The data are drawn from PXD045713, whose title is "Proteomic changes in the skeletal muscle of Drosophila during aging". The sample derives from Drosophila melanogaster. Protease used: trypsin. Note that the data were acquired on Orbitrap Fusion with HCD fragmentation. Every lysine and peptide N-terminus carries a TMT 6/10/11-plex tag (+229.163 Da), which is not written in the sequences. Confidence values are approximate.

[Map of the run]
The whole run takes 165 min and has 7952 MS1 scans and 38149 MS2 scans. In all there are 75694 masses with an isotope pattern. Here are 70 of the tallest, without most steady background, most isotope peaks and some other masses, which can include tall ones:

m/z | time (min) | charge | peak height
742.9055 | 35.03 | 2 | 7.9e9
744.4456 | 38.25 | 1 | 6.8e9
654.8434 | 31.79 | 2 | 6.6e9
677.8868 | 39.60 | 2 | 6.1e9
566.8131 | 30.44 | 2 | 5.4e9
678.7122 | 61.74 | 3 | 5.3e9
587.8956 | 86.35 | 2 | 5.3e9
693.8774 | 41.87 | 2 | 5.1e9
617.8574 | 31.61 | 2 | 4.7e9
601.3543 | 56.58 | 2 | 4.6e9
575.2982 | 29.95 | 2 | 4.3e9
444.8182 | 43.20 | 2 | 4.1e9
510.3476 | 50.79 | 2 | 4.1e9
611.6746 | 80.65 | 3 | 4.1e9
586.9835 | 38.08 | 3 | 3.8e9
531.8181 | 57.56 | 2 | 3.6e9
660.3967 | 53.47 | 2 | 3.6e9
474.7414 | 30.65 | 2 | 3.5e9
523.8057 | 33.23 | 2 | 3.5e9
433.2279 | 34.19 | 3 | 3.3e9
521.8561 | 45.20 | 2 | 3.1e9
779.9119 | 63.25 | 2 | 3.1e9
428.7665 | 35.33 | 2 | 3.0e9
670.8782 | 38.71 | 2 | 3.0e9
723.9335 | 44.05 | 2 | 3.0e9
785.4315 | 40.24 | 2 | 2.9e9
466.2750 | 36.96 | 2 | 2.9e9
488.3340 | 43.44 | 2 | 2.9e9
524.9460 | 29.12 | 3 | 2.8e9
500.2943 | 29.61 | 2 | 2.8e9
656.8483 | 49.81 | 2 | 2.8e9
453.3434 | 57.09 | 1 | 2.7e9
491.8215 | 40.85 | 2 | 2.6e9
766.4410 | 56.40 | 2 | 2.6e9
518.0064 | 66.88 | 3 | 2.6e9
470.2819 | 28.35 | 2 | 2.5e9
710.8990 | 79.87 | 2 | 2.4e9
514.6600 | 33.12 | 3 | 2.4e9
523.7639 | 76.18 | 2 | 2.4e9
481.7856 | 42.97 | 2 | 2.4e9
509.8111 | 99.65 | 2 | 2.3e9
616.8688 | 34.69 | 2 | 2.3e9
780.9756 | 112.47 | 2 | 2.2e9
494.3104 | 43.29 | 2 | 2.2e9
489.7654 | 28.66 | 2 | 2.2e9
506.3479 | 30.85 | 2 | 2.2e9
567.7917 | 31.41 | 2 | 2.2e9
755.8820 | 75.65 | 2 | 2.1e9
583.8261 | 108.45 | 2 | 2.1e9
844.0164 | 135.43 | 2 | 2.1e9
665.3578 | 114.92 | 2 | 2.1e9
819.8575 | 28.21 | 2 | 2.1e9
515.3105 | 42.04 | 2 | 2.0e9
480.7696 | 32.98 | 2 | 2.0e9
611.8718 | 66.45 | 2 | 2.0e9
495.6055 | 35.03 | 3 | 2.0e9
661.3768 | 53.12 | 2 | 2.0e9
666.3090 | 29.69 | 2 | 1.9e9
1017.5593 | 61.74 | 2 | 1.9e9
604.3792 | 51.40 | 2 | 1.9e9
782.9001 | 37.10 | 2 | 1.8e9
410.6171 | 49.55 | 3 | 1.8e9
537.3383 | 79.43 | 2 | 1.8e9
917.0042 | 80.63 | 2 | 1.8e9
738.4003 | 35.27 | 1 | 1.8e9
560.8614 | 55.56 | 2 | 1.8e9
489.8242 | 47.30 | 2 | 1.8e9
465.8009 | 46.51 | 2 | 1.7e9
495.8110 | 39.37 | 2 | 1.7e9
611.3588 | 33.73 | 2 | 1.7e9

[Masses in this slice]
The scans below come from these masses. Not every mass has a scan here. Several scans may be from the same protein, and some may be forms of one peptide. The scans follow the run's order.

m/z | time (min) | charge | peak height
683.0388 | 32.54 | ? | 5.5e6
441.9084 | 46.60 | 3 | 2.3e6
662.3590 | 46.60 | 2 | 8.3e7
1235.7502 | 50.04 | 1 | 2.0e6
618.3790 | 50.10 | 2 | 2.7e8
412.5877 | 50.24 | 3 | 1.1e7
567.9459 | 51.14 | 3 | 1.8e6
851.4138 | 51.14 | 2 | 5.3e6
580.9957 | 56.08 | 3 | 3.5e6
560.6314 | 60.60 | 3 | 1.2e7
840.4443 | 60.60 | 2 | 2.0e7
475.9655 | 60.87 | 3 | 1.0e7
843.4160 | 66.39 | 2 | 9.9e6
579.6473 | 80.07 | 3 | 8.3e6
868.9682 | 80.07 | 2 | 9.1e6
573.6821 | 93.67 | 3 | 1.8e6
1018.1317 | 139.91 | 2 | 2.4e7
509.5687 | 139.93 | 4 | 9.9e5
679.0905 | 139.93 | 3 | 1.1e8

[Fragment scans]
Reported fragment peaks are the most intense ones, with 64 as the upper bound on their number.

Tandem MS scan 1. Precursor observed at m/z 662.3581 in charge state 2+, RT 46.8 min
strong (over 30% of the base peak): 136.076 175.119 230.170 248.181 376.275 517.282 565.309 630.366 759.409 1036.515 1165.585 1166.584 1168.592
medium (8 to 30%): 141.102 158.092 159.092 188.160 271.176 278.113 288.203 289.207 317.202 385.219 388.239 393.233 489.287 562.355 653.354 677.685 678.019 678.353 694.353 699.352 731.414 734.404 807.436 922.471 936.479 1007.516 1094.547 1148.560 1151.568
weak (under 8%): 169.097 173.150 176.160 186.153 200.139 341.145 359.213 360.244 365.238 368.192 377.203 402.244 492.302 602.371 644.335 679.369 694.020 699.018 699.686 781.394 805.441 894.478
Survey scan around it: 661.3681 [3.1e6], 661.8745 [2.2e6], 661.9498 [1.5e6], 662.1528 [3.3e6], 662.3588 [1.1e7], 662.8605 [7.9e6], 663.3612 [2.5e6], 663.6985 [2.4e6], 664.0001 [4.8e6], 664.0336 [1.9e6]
Possible identities: {"SAELEYNLR": "99%"}
Peaks accounted for: 175.12 [y1], 288.20 [y2], 402.24 [y3], 565.31 [y4], 694.35 [y5], 807.44 [y6], 936.48 [y7], 1007.52 [y8], 317.20 [b1], 388.24 [b2], 517.28 [b3], 630.37 [b4], 759.41 [b5], 922.47 [b6], 1036.52 [b7], 158.09 [y1-NH3], 271.18 [y2-NH3], 385.22 [y3-NH3], 289.21 [a1], 360.24 [a2], 489.29 [a3], 602.37 [a4], 731.41 [a5], 894.48 [a6], 653.35 [precursor-H2O++], 278.11 [int(YN)], 136.08 [imm. Y], 230.17 [tag ion]

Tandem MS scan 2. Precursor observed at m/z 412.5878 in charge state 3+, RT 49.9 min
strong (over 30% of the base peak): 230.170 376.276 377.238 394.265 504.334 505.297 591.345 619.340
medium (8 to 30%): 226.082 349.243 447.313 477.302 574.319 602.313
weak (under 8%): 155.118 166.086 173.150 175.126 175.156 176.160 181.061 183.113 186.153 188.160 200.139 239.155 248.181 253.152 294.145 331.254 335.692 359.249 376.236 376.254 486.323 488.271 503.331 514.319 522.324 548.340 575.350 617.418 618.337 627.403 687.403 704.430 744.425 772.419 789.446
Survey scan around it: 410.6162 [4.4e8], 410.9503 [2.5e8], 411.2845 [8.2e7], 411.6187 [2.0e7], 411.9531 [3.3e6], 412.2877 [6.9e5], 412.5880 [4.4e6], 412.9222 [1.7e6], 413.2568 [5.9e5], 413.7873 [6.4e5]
Possible identities: {"FQNIGAK": "99%"}
Peaks accounted for: 376.28 [y1], 447.31 [y2], 504.33 [y3], 617.42 [y4], 377.24 [b1], 505.30 [b2], 619.34 [b3], 789.45 [b5], 359.25 [y1-NH3], 486.32 [y3-H2O], 488.27 [b2-NH3], 602.31 [b3-NH3], 772.42 [b5-NH3], 349.24 [a1], 477.30 [a2], 591.35 [a3], 230.17 [tag ion]

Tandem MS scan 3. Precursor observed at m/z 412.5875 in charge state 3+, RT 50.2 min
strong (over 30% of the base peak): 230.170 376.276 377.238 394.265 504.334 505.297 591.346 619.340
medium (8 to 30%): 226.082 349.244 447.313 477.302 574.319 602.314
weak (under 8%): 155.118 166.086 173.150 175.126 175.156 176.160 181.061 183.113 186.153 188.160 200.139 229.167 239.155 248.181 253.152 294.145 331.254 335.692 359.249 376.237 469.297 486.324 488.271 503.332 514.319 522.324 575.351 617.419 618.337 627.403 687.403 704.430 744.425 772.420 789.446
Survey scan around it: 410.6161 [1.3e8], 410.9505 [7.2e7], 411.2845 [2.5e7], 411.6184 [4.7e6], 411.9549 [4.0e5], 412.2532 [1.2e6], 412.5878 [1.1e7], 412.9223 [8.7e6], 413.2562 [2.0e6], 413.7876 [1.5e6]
Same precursor as scan 2 and at about the same time. Recurring here: that scan's b1, b2, b3, b5, y1, y2, y3 and y4.
Possible identities: {"FQNIGAK": "99%"}
Peaks accounted for: 376.28 [y1], 447.31 [y2], 504.33 [y3], 617.42 [y4], 377.24 [b1], 505.30 [b2], 619.34 [b3], 789.45 [b5], 359.25 [y1-NH3], 486.32 [y3-H2O], 488.27 [b2-NH3], 602.31 [b3-NH3], 772.42 [b5-NH3], 349.24 [a1], 477.30 [a2], 591.35 [a3], 230.17 [tag ion]

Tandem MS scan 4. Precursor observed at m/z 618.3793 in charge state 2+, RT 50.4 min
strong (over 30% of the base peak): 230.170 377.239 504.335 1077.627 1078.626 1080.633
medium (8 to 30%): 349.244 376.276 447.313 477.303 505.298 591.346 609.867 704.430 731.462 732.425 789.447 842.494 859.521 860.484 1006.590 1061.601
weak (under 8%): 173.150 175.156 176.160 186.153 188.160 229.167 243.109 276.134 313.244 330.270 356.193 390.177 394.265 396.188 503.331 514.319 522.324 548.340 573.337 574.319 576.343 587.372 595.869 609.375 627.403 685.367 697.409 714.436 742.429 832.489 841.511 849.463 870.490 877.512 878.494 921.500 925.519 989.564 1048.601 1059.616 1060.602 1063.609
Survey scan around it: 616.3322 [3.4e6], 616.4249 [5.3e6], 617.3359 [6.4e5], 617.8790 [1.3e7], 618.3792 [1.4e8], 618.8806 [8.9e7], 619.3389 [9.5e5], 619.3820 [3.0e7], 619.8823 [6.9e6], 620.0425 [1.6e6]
The same neutral mass as scan 2, in a different charge state and at about the same time. Recurring here: scan 2's b1, b2, b5, y1, y2 and y3.
Possible identities: {"FQNIGAK": "90%"}
Peaks accounted for: 376.28 [y1], 447.31 [y2], 504.34 [y3], 731.46 [y5], 859.52 [y6], 377.24 [b1], 505.30 [b2], 732.43 [b4], 789.45 [b5], 860.48 [b6], 714.44 [y5-NH3], 842.49 [y6-NH3], 349.24 [a1], 477.30 [a2], 591.35 [a3], 704.43 [a4], 832.49 [a6], 609.38 [precursor-H2O++], 609.87 [precursor-NH3++], 243.11 [int(QN)], 356.19 [int(QNI)], 230.17 [tag ion]

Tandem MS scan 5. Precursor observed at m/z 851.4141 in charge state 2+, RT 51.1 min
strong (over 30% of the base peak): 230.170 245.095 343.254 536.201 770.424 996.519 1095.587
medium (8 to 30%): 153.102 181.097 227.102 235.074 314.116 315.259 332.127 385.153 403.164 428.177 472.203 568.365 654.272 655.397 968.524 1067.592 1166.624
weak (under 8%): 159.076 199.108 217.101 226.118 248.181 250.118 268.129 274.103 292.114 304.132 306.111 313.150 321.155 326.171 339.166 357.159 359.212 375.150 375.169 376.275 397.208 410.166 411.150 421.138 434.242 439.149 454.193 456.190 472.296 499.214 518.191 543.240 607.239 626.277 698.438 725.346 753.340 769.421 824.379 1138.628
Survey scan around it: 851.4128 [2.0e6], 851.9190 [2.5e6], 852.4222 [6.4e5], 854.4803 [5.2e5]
Possible identities: {"LPQSDPEVAPM(ox)SAD": "99%"}
Peaks accounted for: 292.11 [y3], 439.15 [y4], 536.20 [y5], 607.24 [y6], 343.25 [b1], 568.37 [b3], 655.40 [b4], 770.42 [b5], 996.52 [b7], 1095.59 [b8], 1166.62 [b9], 274.10 [y3-H2O], 375.15 [y4-CH4SO], 421.14 [y4-H2O], 472.20 [y5-CH4SO], 518.19 [y5-H2O], 543.24 [y6-CH4SO], 315.26 [a1], 968.52 [a7], 1067.59 [a8], 1138.63 [a9], 159.08 [int(SA)], 199.11 [int(PE-CO)], 217.10 [int(PM(ox)-CO)], 226.12 [int(PQ)], 227.10 [int(PE)], 235.07 [int(M(ox)S)], 245.10 [int(PM(ox))], 306.11 [int(M(ox)SA)], 313.15 [int(PQS)], 314.12 [int(PM(ox)S-H2O)], 326.17 [int(PEV)], 332.13 [int(PM(ox)S)], 397.21 [int(PEVA)], 403.16 [int(APM(ox)S)], 428.18 [int(PQSD)], 654.27 [int(PQSDPE)], 230.17 [tag ion]

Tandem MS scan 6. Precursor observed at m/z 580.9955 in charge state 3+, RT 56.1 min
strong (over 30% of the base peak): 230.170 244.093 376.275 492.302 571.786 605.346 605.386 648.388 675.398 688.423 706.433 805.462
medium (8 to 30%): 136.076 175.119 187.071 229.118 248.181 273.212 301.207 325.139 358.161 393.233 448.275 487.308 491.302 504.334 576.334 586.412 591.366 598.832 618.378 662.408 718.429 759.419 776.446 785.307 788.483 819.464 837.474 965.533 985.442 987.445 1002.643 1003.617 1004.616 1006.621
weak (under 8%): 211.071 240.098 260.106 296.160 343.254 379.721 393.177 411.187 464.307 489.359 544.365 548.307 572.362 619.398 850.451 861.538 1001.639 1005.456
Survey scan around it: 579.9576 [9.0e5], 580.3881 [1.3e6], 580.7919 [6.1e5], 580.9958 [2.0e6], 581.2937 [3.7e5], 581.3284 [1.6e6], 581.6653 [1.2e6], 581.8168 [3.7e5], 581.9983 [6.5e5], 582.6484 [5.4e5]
Possible identities: {"YVITMQQGSQK": "99%"}
Peaks accounted for: 376.28 [y1], 504.33 [y2], 591.37 [y3], 648.39 [y4], 776.45 [y5], 393.23 [b1], 492.30 [b2], 605.39 [b3], 706.43 [b4], 837.47 [b5], 965.53 [b6], 487.31 [y2-NH3], 759.42 [y5-NH3], 379.72 [y5-H2O++], 688.42 [b4-H2O], 819.46 [b5-H2O], 464.31 [a2], 260.11 [int(MQ)], 136.08 [imm. Y], 230.17 [tag ion]

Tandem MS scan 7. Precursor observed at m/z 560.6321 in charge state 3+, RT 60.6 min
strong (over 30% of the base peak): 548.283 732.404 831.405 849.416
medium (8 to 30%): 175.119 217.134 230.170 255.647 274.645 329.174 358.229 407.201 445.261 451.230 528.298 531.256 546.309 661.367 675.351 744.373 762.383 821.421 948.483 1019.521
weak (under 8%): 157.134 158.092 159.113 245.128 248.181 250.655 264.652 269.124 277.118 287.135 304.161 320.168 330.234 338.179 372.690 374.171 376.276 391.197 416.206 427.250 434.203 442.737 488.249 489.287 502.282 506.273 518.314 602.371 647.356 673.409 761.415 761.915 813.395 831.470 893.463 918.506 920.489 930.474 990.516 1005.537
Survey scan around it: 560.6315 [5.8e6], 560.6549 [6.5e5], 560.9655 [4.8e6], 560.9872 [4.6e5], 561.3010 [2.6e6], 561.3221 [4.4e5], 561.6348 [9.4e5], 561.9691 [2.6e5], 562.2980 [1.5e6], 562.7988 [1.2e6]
Possible identities: {"QSTESSVAIPFER": "99%"}
Peaks accounted for: 175.12 [y1], 304.16 [y2], 451.23 [y3], 548.28 [y4], 274.65 [y4++], 661.37 [y5], 732.40 [y6], 831.47 [y7], 918.51 [y8], 1005.54 [y9], 358.23 [b1], 445.26 [b2], 546.31 [b3], 675.35 [b4], 762.38 [b5], 849.42 [b6], 948.48 [b7], 1019.52 [b8], 158.09 [y1-NH3], 287.14 [y2-NH3], 434.20 [y3-NH3], 531.26 [y4-NH3], 427.25 [b2-H2O], 528.30 [b3-H2O], 744.37 [b5-H2O], 831.41 [b6-H2O], 930.47 [b7-H2O], 330.23 [a1], 518.31 [a3], 647.36 [a4], 821.42 [a6], 920.49 [a7], 217.13 [int(PF-CO)], 245.13 [int(PF)], 277.12 [int(FE)], 374.17 [int(PFE)], 230.17 [tag ion]

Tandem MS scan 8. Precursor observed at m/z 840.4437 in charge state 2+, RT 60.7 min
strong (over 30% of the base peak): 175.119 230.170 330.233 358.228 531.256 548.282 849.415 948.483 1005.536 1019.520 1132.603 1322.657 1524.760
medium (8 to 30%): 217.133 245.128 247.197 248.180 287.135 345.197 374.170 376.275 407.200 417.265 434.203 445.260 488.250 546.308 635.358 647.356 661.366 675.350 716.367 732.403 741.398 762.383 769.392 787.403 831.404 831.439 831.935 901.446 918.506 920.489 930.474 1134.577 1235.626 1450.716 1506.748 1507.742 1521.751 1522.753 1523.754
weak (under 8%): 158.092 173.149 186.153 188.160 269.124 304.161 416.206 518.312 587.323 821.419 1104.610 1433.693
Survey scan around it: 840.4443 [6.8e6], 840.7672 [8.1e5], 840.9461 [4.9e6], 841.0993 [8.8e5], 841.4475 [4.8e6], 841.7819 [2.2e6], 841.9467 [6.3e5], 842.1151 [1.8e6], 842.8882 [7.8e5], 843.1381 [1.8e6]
The same neutral mass as scan 7, at another charge and at about the same time. The peaks in common include that scan's b8, y1, y2, y4, y5, y6, y8 and y9.
Possible identities: {"QSTESSVAIPFER": "99%"}
Peaks accounted for: 175.12 [y1], 304.16 [y2], 548.28 [y4], 661.37 [y5], 732.40 [y6], 918.51 [y8], 1005.54 [y9], 1134.58 [y10], 1235.63 [y11], 1322.66 [y12], 358.23 [b1], 445.26 [b2], 546.31 [b3], 675.35 [b4], 762.38 [b5], 849.42 [b6], 948.48 [b7], 1019.52 [b8], 1132.60 [b9], 158.09 [y1-NH3], 287.14 [y2-NH3], 434.20 [y3-NH3], 531.26 [y4-NH3], 831.40 [b6-H2O], 930.47 [b7-H2O], 330.23 [a1], 417.27 [a2], 518.31 [a3], 647.36 [a4], 821.42 [a6], 920.49 [a7], 1104.61 [a9], 831.44 [precursor-H2O++], 831.94 [precursor-NH3++], 217.13 [int(PF-CO)], 245.13 [int(PF)], 374.17 [int(PFE)], 230.17 [tag ion]

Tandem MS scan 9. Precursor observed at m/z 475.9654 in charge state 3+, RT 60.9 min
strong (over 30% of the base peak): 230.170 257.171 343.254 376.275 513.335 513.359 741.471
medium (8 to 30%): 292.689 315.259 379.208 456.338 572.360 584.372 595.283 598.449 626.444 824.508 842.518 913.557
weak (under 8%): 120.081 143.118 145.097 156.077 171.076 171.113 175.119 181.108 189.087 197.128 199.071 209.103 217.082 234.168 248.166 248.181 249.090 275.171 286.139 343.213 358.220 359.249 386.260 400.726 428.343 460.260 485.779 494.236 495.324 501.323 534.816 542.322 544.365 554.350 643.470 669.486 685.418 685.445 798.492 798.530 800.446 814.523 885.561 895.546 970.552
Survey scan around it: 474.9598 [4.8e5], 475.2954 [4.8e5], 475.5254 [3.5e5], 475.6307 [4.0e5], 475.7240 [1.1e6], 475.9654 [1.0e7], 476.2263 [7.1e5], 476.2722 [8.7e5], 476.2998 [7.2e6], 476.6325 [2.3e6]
Possible identities: {"LIGLDTAHK": "99%"}
Peaks accounted for: 376.28 [y1], 513.34 [y2], 257.17 [y2++], 584.37 [y3], 292.69 [y3++], 685.42 [y4], 343.21 [y4++], 800.45 [y5], 400.73 [y5++], 970.55 [y7], 485.78 [y7++], 542.32 [y8++], 343.25 [b1], 456.34 [b2], 513.36 [b3], 626.44 [b4], 741.47 [b5], 842.52 [b6], 913.56 [b7], 359.25 [y1-NH3], 495.32 [y2-H2O], 824.51 [b6-H2O], 895.55 [b7-H2O], 315.26 [a1], 428.34 [a2], 598.45 [a4], 814.52 [a6], 885.56 [a7], 143.12 [int(IG-CO)], 171.11 [int(IG)], 181.11 [int(AH-CO)], 189.09 [int(DT-CO)], 199.07 [int(DT-H2O)], 209.10 [int(AH)], 217.08 [int(DT)], 286.14 [int(GLD)], 230.17 [tag ion]

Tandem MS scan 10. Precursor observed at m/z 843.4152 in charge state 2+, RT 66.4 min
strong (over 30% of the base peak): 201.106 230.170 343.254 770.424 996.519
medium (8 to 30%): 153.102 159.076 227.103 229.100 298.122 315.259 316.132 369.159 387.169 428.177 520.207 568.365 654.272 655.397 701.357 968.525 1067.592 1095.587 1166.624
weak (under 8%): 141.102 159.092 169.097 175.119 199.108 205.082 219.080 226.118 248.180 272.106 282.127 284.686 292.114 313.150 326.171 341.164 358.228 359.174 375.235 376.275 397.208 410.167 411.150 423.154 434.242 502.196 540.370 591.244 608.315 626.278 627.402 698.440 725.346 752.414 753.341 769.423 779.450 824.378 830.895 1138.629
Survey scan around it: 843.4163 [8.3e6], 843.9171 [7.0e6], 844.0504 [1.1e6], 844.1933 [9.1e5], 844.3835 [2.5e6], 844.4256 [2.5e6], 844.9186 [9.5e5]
Against scan 5, this peptide measures about 16.00 Da lighter. Shared peaks include scan 5's b1, b3, b4, b5, b7, b8, b9 and y3. Shifted by that mass: scan 5's y4 to 423.15, y5 to 520.21, y6 to 591.24.
Possible identities: {"LPQSDPEVAPMSAD": "99%"}
Peaks accounted for: 205.08 [y2], 292.11 [y3], 423.15 [y4], 520.21 [y5], 591.24 [y6], 343.25 [b1], 568.37 [b3], 655.40 [b4], 770.42 [b5], 996.52 [b7], 1095.59 [b8], 1166.62 [b9], 502.20 [y5-H2O], 752.41 [b5-H2O], 315.26 [a1], 540.37 [a3], 627.40 [a4], 968.53 [a7], 1067.59 [a8], 1138.63 [a9], 141.10 [int(AP-CO)], 159.08 [int(SA)], 169.10 [int(AP)], 199.11 [int(PE-CO)], 201.11 [int(PM-CO)], 219.08 [int(MS)], 226.12 [int(PQ)], 227.10 [int(PE)], 229.10 [int(PM)], 298.12 [int(PMS-H2O)], 313.15 [int(PQS)], 316.13 [int(PMS)], 326.17 [int(PEV)], 387.17 [int(APMS)], 397.21 [int(PEVA)], 428.18 [int(PQSD)], 654.27 [int(PQSDPE)], 230.17 [tag ion]

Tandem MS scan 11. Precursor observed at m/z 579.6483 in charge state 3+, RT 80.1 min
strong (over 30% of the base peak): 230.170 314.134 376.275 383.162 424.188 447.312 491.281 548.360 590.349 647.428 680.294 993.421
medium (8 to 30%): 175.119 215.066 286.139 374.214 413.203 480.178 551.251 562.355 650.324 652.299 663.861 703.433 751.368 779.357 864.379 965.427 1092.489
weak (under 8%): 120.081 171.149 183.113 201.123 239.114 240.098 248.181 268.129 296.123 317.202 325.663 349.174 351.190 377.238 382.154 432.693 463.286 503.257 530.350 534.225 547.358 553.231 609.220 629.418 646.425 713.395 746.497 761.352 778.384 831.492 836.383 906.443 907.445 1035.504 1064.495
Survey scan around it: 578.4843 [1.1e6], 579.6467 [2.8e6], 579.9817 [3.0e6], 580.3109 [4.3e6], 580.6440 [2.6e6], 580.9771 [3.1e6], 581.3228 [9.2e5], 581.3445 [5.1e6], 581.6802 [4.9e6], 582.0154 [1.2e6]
Possible identities: {"FNVLQQQFEAQR": "99%"}
Peaks accounted for: 175.12 [y1], 374.21 [y3], 503.26 [y4], 650.32 [y5], 325.66 [y5++], 778.38 [y6], 906.44 [y7], 377.24 [b1], 491.28 [b2], 590.35 [b3], 703.43 [b4], 831.49 [b5], 761.35 [y6-NH3], 463.29 [a2], 562.36 [a3], 120.08 [imm. F], 230.17 [tag ion], 907.45 [y7 M+1]

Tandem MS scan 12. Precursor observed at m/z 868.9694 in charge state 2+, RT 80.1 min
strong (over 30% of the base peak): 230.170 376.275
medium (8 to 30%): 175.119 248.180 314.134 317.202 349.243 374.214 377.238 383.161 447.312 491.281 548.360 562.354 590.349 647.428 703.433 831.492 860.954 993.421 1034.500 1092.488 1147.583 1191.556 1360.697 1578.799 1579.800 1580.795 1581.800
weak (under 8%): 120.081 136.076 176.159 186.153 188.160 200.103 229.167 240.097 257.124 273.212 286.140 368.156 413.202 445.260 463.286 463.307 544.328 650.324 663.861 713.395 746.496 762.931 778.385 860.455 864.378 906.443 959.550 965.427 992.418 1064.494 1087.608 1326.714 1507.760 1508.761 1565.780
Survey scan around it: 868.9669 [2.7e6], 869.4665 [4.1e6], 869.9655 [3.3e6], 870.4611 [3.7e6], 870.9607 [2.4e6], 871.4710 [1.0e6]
Same neutral mass as scan 11, at another charge and at about the same time. Recurring here: that scan's b3, b4, b5, y1, y3, y5, y6 and y7.
Possible identities: {"FNVLQQQFEAQR": "99%"}
Peaks accounted for: 175.12 [y1], 374.21 [y3], 650.32 [y5], 778.39 [y6], 906.44 [y7], 1034.50 [y8], 1147.58 [y9], 1360.70 [y11], 377.24 [b1], 491.28 [b2], 590.35 [b3], 703.43 [b4], 831.49 [b5], 959.55 [b6], 1087.61 [b7], 349.24 [a1], 463.29 [a2], 562.35 [a3], 860.46 [precursor-NH3++], 120.08 [imm. F], 230.17 [tag ion], 860.95 [precursor-NH3++ M+1]

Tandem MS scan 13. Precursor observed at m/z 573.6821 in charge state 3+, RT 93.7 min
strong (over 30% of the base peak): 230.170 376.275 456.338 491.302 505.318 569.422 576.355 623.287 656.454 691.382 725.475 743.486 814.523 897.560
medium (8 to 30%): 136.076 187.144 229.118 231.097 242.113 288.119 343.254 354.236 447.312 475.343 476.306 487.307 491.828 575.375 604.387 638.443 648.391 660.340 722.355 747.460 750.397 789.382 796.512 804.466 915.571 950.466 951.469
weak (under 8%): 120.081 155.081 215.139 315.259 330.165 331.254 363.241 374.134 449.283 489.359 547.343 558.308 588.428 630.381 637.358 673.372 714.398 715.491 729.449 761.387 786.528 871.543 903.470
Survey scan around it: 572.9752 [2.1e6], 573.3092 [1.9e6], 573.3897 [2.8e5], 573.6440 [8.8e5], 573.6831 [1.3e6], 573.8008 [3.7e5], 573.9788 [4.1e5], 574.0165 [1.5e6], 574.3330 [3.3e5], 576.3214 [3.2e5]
Possible identities: {"LLISSATLDAEK": "99%"}
Peaks accounted for: 376.28 [y1], 505.32 [y2], 576.36 [y3], 691.38 [y4], 804.47 [y5], 343.25 [b1], 456.34 [b2], 569.42 [b3], 656.45 [b4], 743.49 [b5], 814.52 [b6], 915.57 [b7], 487.31 [y2-H2O], 673.37 [y4-H2O], 638.44 [b4-H2O], 725.48 [b5-H2O], 796.51 [b6-H2O], 897.56 [b7-H2O], 315.26 [a1], 715.49 [a5], 786.53 [a6], 187.14 [int(TL-CO)], 215.14 [int(TL)], 229.12 [int(LD)], 330.17 [int(TLD)], 230.17 [tag ion]

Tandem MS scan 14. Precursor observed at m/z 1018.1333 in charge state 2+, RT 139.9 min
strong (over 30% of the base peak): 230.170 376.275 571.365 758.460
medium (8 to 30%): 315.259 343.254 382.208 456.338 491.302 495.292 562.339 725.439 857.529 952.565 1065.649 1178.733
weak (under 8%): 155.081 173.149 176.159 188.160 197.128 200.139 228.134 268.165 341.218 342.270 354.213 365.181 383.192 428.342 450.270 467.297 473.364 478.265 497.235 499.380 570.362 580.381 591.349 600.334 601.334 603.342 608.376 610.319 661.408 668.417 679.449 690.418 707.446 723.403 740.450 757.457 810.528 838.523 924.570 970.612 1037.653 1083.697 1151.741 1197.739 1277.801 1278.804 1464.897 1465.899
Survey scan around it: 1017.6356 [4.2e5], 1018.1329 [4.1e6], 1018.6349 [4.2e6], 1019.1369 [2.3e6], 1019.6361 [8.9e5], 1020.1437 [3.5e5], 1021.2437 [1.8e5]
Possible identities: {"ILDPGLNILVPVADK": "99%"}
Peaks accounted for: 376.28 [y1], 491.30 [y2], 562.34 [y3], 661.41 [y4], 758.46 [y5], 857.53 [y6], 970.61 [y7], 1083.70 [y8], 1197.74 [y9], 1464.90 [y12], 343.25 [b1], 456.34 [b2], 571.37 [b3], 668.42 [b4], 725.44 [b5], 838.52 [b6], 952.57 [b7], 1065.65 [b8], 1178.73 [b9], 1277.80 [b10], 740.45 [y5-H2O], 315.26 [a1], 428.34 [a2], 810.53 [a6], 924.57 [a7], 1037.65 [a8], 155.08 [int(PG)], 197.13 [int(VP)], 200.14 [int(LN-CO)], 228.13 [int(LN)], 268.17 [int(PGL)], 341.22 [int(LNI)], 382.21 [int(PGLN)], 383.19 [int(LDPG)], 495.29 [int(PGLNI)], 608.38 [int(PGLNIL)], 230.17 [tag ion], 1278.80 [b10 M+1], 1465.90 [y12 M+1]

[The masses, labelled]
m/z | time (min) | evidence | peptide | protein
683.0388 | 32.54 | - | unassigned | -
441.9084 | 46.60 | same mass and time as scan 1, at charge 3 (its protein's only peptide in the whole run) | SAELEYNLR | MCU (rests on one peptide)
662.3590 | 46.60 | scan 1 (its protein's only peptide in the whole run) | SAELEYNLR | MCU (rests on one peptide)
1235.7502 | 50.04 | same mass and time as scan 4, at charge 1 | FQNIGAK | Hsp60A (or a close relative)
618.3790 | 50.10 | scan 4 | FQNIGAK | Hsp60A (or a close relative)
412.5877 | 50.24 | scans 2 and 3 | FQNIGAK | Hsp60A (or a close relative)
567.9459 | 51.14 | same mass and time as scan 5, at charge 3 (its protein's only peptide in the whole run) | LPQSDPEVAPM(ox)SAD | Ctl1 (rests on one peptide)
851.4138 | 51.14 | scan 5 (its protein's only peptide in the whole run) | LPQSDPEVAPM(ox)SAD | Ctl1 (rests on one peptide)
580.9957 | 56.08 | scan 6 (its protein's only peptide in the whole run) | YVITMQQGSQK | mip120 (rests on one peptide)
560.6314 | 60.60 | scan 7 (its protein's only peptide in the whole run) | QSTESSVAIPFER | tyrosinase (Q27598) (rests on one peptide)
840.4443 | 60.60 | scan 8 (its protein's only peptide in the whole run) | QSTESSVAIPFER | tyrosinase (Q27598) (rests on one peptide)
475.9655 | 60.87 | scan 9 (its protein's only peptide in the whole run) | LIGLDTAHK | Pxd (rests on one peptide)
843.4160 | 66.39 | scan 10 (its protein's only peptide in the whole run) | LPQSDPEVAPMSAD | Ctl1 (rests on one peptide)
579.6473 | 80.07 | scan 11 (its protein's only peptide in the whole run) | FNVLQQQFEAQR | Nup133 (rests on one peptide)
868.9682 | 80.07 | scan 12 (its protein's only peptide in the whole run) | FNVLQQQFEAQR | Nup133 (rests on one peptide)
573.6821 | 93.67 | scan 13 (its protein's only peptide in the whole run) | LLISSATLDAEK | l(2)37Cb (rests on one peptide)
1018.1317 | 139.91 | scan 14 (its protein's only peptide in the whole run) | ILDPGLNILVPVADK | Stoml2 (rests on one peptide)
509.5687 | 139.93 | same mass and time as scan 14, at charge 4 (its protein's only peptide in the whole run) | ILDPGLNILVPVADK | Stoml2 (rests on one peptide)
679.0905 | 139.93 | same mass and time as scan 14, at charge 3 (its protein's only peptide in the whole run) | ILDPGLNILVPVADK | Stoml2 (rests on one peptide)